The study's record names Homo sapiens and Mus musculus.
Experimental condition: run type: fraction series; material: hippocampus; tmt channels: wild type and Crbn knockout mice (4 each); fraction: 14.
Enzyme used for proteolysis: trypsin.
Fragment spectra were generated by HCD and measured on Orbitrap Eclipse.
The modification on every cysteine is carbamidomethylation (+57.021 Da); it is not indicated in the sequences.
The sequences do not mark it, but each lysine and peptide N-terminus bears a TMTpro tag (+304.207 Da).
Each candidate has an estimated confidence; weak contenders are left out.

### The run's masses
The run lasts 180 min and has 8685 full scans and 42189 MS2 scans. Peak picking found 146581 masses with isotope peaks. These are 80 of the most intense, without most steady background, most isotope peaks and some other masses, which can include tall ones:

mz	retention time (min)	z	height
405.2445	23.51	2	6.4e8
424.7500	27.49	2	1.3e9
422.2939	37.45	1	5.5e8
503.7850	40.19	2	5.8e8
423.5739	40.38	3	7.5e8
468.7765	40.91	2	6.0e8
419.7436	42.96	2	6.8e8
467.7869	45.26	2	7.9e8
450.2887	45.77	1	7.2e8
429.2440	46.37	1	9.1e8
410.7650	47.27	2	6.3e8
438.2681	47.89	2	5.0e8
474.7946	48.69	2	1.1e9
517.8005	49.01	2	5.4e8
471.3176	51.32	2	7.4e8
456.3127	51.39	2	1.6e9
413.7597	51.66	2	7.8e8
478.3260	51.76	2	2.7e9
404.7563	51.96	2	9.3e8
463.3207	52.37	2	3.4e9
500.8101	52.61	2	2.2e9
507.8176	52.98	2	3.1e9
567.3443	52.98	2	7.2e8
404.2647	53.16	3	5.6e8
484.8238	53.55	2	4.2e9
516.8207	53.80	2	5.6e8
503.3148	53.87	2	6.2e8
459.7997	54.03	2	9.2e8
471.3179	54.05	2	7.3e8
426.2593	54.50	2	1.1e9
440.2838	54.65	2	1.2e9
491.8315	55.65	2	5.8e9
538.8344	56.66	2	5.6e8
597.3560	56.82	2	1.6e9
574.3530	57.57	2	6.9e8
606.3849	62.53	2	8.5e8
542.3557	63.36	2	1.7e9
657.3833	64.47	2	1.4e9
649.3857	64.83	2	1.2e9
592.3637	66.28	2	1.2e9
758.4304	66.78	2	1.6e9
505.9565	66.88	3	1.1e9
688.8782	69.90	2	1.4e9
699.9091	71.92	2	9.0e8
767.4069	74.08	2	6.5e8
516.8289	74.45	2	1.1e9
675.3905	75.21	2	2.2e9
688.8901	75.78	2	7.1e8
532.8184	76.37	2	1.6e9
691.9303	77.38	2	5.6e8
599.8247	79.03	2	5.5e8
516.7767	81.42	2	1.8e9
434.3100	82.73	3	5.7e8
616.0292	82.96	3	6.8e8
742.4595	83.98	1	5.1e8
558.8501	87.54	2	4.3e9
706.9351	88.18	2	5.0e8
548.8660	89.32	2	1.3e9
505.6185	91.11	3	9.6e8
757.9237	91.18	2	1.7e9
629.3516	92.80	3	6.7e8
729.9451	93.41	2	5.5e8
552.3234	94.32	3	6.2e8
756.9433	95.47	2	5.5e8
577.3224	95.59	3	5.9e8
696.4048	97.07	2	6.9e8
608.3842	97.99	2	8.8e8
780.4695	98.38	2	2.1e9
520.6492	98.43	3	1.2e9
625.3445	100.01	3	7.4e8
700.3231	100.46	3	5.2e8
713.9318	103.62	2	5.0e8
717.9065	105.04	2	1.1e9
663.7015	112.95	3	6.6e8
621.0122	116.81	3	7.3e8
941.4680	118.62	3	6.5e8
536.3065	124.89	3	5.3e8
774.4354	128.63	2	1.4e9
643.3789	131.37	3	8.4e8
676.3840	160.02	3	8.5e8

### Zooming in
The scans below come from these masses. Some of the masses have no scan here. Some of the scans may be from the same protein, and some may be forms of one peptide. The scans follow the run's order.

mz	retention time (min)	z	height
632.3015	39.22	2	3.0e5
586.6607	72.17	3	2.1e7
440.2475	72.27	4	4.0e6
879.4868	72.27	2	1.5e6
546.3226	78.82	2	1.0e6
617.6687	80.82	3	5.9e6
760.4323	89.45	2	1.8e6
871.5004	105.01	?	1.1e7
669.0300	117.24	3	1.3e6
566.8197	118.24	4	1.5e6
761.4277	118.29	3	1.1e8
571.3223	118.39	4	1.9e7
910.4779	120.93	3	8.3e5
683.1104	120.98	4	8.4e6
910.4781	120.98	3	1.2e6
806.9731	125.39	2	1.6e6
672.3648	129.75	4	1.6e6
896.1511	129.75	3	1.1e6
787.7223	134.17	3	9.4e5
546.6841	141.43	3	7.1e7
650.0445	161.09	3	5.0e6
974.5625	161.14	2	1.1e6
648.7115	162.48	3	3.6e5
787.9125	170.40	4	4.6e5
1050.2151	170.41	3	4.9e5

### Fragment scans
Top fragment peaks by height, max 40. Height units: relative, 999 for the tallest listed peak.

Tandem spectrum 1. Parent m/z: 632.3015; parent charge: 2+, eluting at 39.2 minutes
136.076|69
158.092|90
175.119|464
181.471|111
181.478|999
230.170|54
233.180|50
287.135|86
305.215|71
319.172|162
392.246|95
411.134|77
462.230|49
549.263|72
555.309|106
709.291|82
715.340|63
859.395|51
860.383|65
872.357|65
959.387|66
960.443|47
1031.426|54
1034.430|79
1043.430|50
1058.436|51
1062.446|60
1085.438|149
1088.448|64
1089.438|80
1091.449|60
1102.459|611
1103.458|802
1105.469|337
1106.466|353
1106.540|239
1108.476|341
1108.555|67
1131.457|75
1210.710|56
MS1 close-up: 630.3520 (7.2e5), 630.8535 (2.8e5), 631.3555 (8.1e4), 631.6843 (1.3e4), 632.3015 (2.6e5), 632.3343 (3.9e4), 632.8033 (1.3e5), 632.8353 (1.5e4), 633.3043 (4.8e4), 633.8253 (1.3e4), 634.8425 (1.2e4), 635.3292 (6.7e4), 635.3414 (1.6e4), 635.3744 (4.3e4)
Proposed sequence: SYCSGTER (0.99)
Annotation:
- 175.119: y1
- 462.230: y4
- 549.263: y5
- 709.291: y6
- 872.357: y7
- 392.246: b1
- 555.309: b2
- 715.340: b3
- 859.395: b5
- 960.443: b6
- 158.092: y1-NH3
- 287.135: y2-NH3
- 411.134: YCS internal
- 136.076: immonium Y
- 305.215: tag ion

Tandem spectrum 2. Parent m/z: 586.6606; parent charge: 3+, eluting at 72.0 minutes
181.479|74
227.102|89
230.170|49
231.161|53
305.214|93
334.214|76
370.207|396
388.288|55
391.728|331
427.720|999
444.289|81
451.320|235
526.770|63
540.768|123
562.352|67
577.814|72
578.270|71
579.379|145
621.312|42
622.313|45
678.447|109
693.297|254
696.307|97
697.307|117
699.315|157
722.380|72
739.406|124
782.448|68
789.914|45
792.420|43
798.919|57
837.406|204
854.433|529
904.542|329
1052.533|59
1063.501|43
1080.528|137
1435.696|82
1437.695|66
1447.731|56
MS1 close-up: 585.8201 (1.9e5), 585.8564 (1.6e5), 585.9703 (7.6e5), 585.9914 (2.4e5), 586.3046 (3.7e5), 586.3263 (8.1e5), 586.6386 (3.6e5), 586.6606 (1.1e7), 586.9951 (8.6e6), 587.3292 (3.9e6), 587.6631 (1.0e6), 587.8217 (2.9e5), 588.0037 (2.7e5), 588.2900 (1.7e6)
Proposed sequence: RYDDPEVQK (0.99)
Annotation:
- 451.320: y1
- 579.379: y2
- 678.447: y3
- 904.542: y5
- 231.161: b1²⁺
- 739.406: b3
- 370.207: b3²⁺
- 854.433: b4
- 427.720: b4²⁺
- 1080.528: b6
- 540.768: b6²⁺
- 562.352: y2-NH3
- 722.380: b3-NH3
- 837.406: b4-NH3
- 1063.501: b6-NH3
- 1052.533: a6
- 227.102: PE internal
- 305.214: tag ion

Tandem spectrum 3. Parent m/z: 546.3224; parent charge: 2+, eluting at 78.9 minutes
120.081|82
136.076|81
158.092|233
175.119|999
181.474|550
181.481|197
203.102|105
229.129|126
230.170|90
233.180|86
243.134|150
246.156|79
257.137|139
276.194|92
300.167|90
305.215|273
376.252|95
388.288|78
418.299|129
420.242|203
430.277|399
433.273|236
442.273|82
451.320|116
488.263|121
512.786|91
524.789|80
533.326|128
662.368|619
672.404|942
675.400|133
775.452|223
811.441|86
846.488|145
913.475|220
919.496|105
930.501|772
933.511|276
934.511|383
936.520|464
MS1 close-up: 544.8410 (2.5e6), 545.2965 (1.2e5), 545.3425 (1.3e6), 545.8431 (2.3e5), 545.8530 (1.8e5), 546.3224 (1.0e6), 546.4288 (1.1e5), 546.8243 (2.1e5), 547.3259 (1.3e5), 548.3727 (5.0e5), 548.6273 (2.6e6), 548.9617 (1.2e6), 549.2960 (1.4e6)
Proposed sequence: DLELAAR (0.99)
Annotation:
- 175.119: y1
- 246.156: y2
- 430.277: y4
- 672.404: y6
- 420.242: b1
- 533.326: b2
- 662.368: b3
- 775.452: b4
- 846.488: b5
- 158.092: y1-NH3
- 229.129: y2-NH3
- 300.167: y3-NH3
- 243.134: LE internal
- 305.215: tag ion

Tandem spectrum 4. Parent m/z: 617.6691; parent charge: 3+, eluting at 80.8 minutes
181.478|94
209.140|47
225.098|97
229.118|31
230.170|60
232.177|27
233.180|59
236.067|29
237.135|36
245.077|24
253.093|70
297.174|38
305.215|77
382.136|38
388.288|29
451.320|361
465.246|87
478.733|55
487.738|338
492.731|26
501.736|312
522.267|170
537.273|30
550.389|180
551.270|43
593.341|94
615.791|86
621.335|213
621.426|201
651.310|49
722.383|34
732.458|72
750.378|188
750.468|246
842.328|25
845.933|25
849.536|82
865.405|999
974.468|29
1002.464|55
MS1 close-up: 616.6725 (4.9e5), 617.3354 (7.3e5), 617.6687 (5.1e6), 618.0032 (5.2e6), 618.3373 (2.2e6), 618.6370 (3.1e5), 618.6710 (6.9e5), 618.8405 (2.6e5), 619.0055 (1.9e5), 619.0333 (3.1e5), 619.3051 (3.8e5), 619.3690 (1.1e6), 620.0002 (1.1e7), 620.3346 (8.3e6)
Proposed sequence: CGVEDHVEAVK (0.99)
Annotation:
- 451.320: y1
- 550.389: y2
- 621.426: y3
- 750.468: y4
- 849.536: y5
- 465.246: b1
- 522.267: b2
- 621.335: b3
- 750.378: b4
- 865.405: b5
- 1002.464: b6
- 501.736: b6²⁺
- 551.270: b7²⁺
- 615.791: b8²⁺
- 651.310: b9²⁺
- 732.458: y4-H2O
- 492.731: b6-H2O²⁺
- 593.341: a3
- 722.383: a4
- 974.468: a6
- 209.140: HV-CO internal
- 225.098: DH-CO internal
- 229.118: VE internal
- 237.135: HV internal
- 245.077: ED internal
- 253.093: DH internal
- 382.136: EDH internal
- 305.215: tag ion

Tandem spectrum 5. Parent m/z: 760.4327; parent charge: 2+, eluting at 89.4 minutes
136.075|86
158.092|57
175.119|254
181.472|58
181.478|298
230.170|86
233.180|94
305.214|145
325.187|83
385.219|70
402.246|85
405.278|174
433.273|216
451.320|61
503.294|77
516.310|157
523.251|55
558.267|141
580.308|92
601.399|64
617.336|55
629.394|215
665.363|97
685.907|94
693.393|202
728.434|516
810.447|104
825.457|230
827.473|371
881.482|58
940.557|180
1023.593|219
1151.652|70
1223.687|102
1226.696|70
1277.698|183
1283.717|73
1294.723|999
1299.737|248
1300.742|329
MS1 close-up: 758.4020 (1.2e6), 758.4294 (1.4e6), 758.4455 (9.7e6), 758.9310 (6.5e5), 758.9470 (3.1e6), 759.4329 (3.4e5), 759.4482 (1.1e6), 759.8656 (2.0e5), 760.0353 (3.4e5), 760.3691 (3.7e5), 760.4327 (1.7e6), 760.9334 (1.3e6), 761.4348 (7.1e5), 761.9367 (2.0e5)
Proposed sequence: QM(ox)LPLNTNIR (0.99)
Annotation:
- 175.119: y1
- 402.246: y3
- 503.294: y4
- 617.336: y5
- 827.473: y7
- 940.557: y8
- 433.273: b1
- 580.308: b2
- 693.393: b3
- 158.092: y1-NH3
- 385.219: y3-NH3
- 810.447: y7-NH3
- 1023.593: y9-CH4SO
- 516.310: b2-CH4SO
- 629.394: b3-CH4SO
- 405.278: a1
- 728.434: precursor-CH4SO²⁺
- 325.187: PLN internal
- 305.214: tag ion

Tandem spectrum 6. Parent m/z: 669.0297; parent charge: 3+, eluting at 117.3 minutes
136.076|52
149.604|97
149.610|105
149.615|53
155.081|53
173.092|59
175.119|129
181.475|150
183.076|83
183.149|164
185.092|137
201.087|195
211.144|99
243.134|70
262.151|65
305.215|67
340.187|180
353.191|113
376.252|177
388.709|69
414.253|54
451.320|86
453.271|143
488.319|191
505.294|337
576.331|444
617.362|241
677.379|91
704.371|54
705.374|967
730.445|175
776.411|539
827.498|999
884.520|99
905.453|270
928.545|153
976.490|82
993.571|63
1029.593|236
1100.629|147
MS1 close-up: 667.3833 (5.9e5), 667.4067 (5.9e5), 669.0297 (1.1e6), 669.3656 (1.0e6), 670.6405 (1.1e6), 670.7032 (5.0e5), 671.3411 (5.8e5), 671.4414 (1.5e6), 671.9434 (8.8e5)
Proposed sequence: AEAEAEATTPIELISR (0.99)
Annotation:
- 175.119: y1
- 262.151: y2
- 488.319: y4
- 617.362: y5
- 730.445: y6
- 827.498: y7
- 414.253: y7²⁺
- 928.545: y8
- 1029.593: y9
- 1100.629: y10
- 376.252: b1
- 505.294: b2
- 576.331: b3
- 705.374: b4
- 776.411: b5
- 905.453: b6
- 976.490: b7
- 677.379: a4
- 155.081: AT-H2O internal
- 173.092: AT internal
- 183.076: EA-H2O internal
- 183.149: PI-CO internal
- 201.087: EA internal
- 211.144: PI internal
- 243.134: IE internal
- 340.187: PIE internal
- 453.271: PIEL internal
- 305.215: tag ion

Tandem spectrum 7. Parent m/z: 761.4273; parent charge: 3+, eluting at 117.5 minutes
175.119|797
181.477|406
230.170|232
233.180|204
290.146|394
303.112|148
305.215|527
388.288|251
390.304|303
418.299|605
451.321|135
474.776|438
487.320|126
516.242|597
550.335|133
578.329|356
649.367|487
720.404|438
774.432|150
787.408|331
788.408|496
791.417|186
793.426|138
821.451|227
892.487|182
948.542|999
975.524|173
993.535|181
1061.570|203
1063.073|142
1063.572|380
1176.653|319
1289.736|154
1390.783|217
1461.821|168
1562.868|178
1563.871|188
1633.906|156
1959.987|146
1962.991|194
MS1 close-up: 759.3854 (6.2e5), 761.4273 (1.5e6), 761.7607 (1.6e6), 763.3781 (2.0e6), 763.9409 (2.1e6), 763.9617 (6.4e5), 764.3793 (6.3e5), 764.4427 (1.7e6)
Proposed sequence: LCAATATILDKPEDR (0.99)
Annotation:
- 175.119: y1
- 290.146: y2
- 516.242: y4
- 948.542: y5
- 474.776: y5²⁺
- 1063.572: y6
- 1176.653: y7
- 1289.736: y8
- 1390.783: y9
- 1461.821: y10
- 1562.868: y11
- 1633.906: y12
- 418.299: b1
- 578.329: b2
- 649.367: b3
- 720.404: b4
- 821.451: b5
- 892.487: b6
- 993.535: b7
- 975.524: b7-H2O
- 390.304: a1
- 550.335: a2
- 303.112: CAA internal
- 774.432: DKPE internal
- 305.215: tag ion
- 1563.871: y11+i

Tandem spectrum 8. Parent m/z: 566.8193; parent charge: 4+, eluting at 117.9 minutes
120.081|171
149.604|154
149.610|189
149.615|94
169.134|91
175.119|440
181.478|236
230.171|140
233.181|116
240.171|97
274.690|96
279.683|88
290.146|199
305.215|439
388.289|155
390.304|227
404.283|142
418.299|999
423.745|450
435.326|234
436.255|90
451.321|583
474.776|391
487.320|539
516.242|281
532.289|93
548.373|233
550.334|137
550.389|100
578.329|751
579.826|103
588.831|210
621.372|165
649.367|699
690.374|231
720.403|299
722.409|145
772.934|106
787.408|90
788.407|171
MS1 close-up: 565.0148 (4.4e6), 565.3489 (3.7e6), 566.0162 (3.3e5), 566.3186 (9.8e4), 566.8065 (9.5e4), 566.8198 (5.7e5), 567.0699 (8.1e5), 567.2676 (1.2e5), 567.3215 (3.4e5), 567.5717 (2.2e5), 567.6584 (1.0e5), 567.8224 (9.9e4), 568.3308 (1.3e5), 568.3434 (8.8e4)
Against scan 7, this peptide measures about 18.01 Da lighter. Recurring here: that scan's b1, b2, b3, b4, y1, y2, y4 and y5²⁺.
Proposed sequence: LCAATAT(-h2o)ILDKPEDR (0.70) / LCAAT(-h2o)ATILDKPEDR (0.10)
The fragments leave the site open.
Annotation (best match):
- 175.119: y1
- 290.146: y2
- 516.242: y4
- 474.776: y5²⁺
- 532.289: y6²⁺
- 588.831: y7²⁺
- 722.409: y10²⁺
- 772.934: y11²⁺
- 418.299: b1
- 578.329: b2
- 649.367: b3
- 720.403: b4
- 579.826: y7-H2O²⁺
- 390.304: a1
- 550.334: a2
- 621.372: a3
- 305.215: tag ion

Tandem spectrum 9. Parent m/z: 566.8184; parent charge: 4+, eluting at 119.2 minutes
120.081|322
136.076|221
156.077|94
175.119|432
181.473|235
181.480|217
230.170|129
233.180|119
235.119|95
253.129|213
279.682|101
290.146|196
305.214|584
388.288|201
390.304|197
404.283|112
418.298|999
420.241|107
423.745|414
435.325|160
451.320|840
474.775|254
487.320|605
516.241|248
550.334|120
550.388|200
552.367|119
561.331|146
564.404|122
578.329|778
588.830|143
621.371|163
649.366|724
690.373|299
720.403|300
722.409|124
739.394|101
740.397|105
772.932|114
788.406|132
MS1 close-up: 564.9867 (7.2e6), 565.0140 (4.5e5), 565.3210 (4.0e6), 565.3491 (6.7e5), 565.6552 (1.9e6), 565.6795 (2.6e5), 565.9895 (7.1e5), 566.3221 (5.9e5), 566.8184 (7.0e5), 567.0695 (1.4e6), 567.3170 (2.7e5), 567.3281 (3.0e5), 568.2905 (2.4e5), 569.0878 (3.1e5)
Compared with scan 7, this peptide measures about 18.02 Da lighter. Shared peaks include that scan's b1, b2, b3, b4, y1, y2, y4 and y5²⁺.
Proposed sequence: LCAATAT(-h2o)ILDKPEDR (0.70) / LCAAT(-h2o)ATILDKPEDR (0.10)
The fragments leave the site open.
Annotation (best match):
- 175.119: y1
- 290.146: y2
- 516.241: y4
- 474.775: y5²⁺
- 588.830: y7²⁺
- 722.409: y10²⁺
- 772.932: y11²⁺
- 418.298: b1
- 578.329: b2
- 649.366: b3
- 720.403: b4
- 390.304: a1
- 550.334: a2
- 621.371: a3
- 305.214: tag ion

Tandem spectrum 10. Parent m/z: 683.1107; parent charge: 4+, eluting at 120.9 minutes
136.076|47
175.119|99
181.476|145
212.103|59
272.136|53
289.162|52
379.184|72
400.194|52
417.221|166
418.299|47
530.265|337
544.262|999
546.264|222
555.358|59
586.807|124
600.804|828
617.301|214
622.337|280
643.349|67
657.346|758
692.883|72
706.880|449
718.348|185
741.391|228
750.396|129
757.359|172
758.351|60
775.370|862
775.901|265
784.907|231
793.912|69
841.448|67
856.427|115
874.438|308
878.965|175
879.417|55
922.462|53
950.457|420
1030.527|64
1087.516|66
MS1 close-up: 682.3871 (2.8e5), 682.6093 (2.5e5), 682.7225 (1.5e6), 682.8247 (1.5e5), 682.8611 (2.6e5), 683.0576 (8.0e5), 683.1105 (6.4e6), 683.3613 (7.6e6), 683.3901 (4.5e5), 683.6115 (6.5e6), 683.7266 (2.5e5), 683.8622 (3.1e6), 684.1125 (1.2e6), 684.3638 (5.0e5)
Proposed sequence: STEPCAHLLVSSIGVVGTAEQNR (0.99)
Annotation:
- 175.119: y1
- 289.162: y2
- 417.221: y3
- 546.264: y4
- 617.301: y5
- 718.348: y6
- 775.370: y7
- 874.438: y8
- 1030.527: y10
- 622.337: b3
- 879.417: b5
- 950.457: b6
- 1087.516: b7
- 544.262: b7²⁺
- 600.804: b8²⁺
- 657.346: b9²⁺
- 706.880: b10²⁺
- 750.396: b11²⁺
- 793.912: b12²⁺
- 878.965: b14²⁺
- 272.136: y2-NH3
- 400.194: y3-NH3
- 757.359: y7-H2O
- 379.184: y7-H2O²⁺
- 856.427: y8-H2O
- 741.391: b11-H2O²⁺
- 784.907: b12-H2O²⁺
- 841.448: b13-H2O²⁺
- 922.462: a6

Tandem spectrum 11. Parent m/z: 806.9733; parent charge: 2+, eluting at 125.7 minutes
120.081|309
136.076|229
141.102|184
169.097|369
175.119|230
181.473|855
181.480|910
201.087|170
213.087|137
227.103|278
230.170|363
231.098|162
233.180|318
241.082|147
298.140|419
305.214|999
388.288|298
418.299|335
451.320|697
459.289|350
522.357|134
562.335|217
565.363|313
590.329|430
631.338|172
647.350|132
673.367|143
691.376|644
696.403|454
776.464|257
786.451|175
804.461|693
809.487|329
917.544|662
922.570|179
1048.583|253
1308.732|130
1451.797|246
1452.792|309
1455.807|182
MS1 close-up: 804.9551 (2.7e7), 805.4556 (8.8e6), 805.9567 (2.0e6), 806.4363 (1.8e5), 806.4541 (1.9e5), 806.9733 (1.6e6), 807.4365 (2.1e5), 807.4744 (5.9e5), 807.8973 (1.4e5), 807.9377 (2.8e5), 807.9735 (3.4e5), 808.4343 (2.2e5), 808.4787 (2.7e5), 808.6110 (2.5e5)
Proposed sequence: PGMTLLMNK (0.99)
Annotation:
- 451.320: y1
- 565.363: y2
- 696.403: y3
- 809.487: y4
- 922.570: y5
- 459.289: b2
- 590.329: b3
- 691.376: b4
- 804.461: b5
- 917.544: b6
- 1048.583: b7
- 673.367: b4-H2O
- 786.451: b5-H2O
- 562.335: a3
- 776.464: a5
- 305.214: tag ion

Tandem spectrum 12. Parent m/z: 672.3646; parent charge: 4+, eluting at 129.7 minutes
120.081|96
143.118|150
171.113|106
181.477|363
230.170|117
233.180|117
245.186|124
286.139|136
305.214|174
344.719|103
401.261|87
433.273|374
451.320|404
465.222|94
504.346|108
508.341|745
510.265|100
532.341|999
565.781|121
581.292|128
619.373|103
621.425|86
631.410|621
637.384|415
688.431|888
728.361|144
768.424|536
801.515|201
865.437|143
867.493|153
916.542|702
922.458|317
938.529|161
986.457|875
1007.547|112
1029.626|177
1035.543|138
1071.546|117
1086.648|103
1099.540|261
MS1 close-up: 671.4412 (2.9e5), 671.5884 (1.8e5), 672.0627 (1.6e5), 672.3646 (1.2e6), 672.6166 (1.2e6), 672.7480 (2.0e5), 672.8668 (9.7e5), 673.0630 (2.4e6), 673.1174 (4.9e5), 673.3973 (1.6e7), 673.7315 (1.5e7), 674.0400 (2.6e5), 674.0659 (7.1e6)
Proposed sequence: GAVVGIDLGTTNSCVAVMEGK (0.99)
Annotation:
- 451.320: y1
- 508.341: y2
- 637.384: y3
- 768.424: y4
- 867.493: y5
- 938.529: y6
- 433.273: b2
- 532.341: b3
- 631.410: b4
- 688.431: b5
- 801.515: b6
- 916.542: b7
- 1029.626: b8
- 1086.648: b9
- 619.373: y3-H2O
- 504.346: a3
- 143.118: AV-CO internal
- 171.113: AV internal
- 286.139: GID internal
- 305.214: tag ion

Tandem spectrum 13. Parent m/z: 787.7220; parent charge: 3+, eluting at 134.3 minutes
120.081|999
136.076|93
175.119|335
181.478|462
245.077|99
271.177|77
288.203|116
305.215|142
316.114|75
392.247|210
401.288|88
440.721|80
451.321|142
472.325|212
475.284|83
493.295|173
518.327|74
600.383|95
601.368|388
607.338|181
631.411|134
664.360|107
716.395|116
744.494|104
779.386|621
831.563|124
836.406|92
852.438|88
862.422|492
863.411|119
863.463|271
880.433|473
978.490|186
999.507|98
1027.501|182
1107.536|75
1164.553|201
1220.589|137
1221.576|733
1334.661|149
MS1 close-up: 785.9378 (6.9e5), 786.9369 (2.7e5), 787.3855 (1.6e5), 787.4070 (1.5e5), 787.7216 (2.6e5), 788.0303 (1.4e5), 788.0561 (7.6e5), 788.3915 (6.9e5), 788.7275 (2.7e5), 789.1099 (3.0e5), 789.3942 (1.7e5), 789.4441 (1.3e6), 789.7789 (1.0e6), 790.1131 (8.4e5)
Proposed sequence: STNGDTFLGGEDFDQ(deam)ALLR (0.99)
Annotation:
- 175.119: y1
- 288.203: y2
- 401.288: y3
- 472.325: y4
- 601.368: y5
- 716.395: y6
- 863.463: y7
- 978.490: y8
- 1107.536: y9
- 1164.553: y10
- 1221.576: y11
- 1334.661: y12
- 392.247: b1
- 493.295: b2
- 607.338: b3
- 664.360: b4
- 779.386: b5
- 880.433: b6
- 1027.501: b7
- 271.177: y2-NH3
- 475.284: b2-H2O
- 862.422: b6-H2O
- 863.411: b6-NH3
- 852.438: a6
- 999.507: a7
- 245.077: ED internal
- 316.114: DQ(deam)A internal
- 120.081: immonium F
- 305.215: tag ion

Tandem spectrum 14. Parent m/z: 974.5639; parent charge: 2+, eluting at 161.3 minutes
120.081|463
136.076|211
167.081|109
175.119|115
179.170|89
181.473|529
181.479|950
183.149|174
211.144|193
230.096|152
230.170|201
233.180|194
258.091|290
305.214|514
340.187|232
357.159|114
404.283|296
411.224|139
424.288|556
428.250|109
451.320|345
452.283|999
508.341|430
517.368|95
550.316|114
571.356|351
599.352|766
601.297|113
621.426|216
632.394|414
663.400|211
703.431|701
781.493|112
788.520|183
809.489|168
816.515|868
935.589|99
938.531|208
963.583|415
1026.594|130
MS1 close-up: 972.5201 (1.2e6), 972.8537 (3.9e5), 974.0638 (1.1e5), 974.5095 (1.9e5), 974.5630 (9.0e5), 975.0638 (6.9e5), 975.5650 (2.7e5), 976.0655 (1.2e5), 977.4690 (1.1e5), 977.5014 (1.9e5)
Proposed sequence: FFPLEAW(kyn)QIGK (0.85)
Annotation:
- 451.320: y1
- 508.341: y2
- 621.426: y3
- 452.283: b1
- 599.352: b2
- 809.489: b4
- 938.531: b5
- 424.288: a1
- 571.356: a2
- 781.493: a4
- 340.187: PLE internal
- 411.224: PLEA internal
- 601.297: PLEAW(kyn) internal
- 120.081: immonium F
- 305.214: tag ion

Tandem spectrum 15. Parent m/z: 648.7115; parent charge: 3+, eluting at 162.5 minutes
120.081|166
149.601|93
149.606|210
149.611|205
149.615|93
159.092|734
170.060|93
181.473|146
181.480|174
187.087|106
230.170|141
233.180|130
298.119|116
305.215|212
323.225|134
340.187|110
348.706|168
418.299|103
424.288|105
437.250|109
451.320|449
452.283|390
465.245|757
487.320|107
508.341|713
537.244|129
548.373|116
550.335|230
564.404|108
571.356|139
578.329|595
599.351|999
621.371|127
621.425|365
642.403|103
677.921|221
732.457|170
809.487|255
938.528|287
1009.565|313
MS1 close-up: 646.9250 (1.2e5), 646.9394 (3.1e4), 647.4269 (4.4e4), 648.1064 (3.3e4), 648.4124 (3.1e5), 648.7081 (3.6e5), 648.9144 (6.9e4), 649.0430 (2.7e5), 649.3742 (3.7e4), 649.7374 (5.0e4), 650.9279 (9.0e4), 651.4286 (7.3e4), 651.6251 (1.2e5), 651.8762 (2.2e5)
Relative to scan 14, the neutral mass is about 4.00 Da lighter. The peaks in common include that scan's b1, b2, b4, b5, y1, y2 and y3.
Proposed sequence: FFPLEAWQIGK (0.99)
Annotation:
- 451.320: y1
- 508.341: y2
- 621.425: y3
- 452.283: b1
- 599.351: b2
- 809.487: b4
- 938.528: b5
- 1009.565: b6
- 732.457: y4-NH3
- 424.288: a1
- 571.356: a2
- 340.187: PLE internal
- 120.081: immonium F
- 159.092: immonium W
- 305.215: tag ion

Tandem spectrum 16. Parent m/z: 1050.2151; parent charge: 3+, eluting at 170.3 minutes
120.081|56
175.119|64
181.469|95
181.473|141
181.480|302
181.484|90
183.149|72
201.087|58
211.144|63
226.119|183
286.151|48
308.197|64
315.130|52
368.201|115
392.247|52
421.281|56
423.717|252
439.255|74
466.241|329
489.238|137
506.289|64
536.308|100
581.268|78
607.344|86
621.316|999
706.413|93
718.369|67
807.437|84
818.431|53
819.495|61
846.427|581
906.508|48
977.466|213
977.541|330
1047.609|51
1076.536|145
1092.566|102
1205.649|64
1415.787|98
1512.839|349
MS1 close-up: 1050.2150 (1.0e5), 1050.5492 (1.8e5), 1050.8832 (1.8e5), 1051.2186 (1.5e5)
Proposed sequence: SNDPQMVAENFVPPLLDAVLIDYQR (0.99)
Annotation:
- 175.119: y1
- 466.241: y3
- 581.268: y4
- 807.437: y6
- 906.508: y7
- 977.541: y8
- 1092.566: y9
- 1205.649: y10
- 1415.787: y12
- 1512.839: y13
- 392.247: b1
- 506.289: b2
- 621.316: b3
- 718.369: b4
- 846.427: b5
- 977.466: b6
- 1076.536: b7
- 286.151: y2-NH3
- 818.431: a5
- 183.149: PL-CO internal
- 201.087: AE internal
- 211.144: PL internal
- 226.119: PQ internal
- 308.197: PPL internal
- 315.130: AEN internal
- 421.281: PPLL internal
- 439.255: PLLD internal
- 536.308: PPLLD internal
- 607.344: PPLLDA internal
- 120.081: immonium F

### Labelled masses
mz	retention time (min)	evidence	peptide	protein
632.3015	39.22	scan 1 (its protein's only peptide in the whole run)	SYCSGTER	Zfp91 (rests on one peptide)
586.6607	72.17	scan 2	RYDDPEVQK	Hspa9
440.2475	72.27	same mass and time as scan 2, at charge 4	RYDDPEVQK	Hspa9
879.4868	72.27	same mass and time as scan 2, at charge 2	RYDDPEVQK	Hspa9
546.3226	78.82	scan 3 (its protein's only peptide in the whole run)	DLELAAR	Trak1 (or a close relative) (rests on one peptide)
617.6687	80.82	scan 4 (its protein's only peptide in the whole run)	CGVEDHVEAVK	Aarsd1 (rests on one peptide)
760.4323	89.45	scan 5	QM(ox)LPLNTNIR	Xpo1
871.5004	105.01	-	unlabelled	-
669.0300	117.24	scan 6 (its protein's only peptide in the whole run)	AEAEAEATTPIELISR	Igsf9b (rests on one peptide)
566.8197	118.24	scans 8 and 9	LCAATAT(-h2o)ILDKPEDR (uncertain)	Ddt, if the peptide is right
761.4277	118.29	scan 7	LCAATATILDKPEDR	Ddt
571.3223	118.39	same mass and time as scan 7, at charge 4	LCAATATILDKPEDR	Ddt
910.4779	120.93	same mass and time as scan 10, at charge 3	STEPCAHLLVSSIGVVGTAEQNR	Ddt
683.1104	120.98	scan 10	STEPCAHLLVSSIGVVGTAEQNR	Ddt
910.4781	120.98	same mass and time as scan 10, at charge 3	STEPCAHLLVSSIGVVGTAEQNR	Ddt
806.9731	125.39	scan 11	PGMTLLMNK	Ddt
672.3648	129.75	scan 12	GAVVGIDLGTTNSCVAVMEGK	Hspa9
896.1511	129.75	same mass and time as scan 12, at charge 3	GAVVGIDLGTTNSCVAVMEGK	Hspa9
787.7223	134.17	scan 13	STNGDTFLGGEDFDQ(deam)ALLR	Hspa9
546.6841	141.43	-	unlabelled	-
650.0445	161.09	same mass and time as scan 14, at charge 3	FFPLEAW(kyn)QIGK	Ddt
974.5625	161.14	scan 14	FFPLEAW(kyn)QIGK	Ddt
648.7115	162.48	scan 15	FFPLEAWQIGK	Ddt
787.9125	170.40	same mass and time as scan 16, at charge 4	SNDPQMVAENFVPPLLDAVLIDYQR	Xpo1
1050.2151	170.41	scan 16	SNDPQMVAENFVPPLLDAVLIDYQR	Xpo1

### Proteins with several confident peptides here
- Scans 2, 12 and 13: 3 peptides of Stress-70 protein, mitochondrial (Hspa9, P38647). These scans cover residues 53-73, 127-135 and 266-284 of its 679 residues.
- Scans 5 and 16: 2 peptides of Exportin-1 (Xpo1, Q6P5F9). These scans cover residues 296-305 and 766-790 of its 1071 residues.
- Scans 7, 10, 11, 14 and 15: 4 peptides of D-dopachrome decarboxylase (Ddt, O35215). These scans cover residues 23-37, 44-75 and 100-110 of its 118 residues. Scans 8 and 9 may belong here too.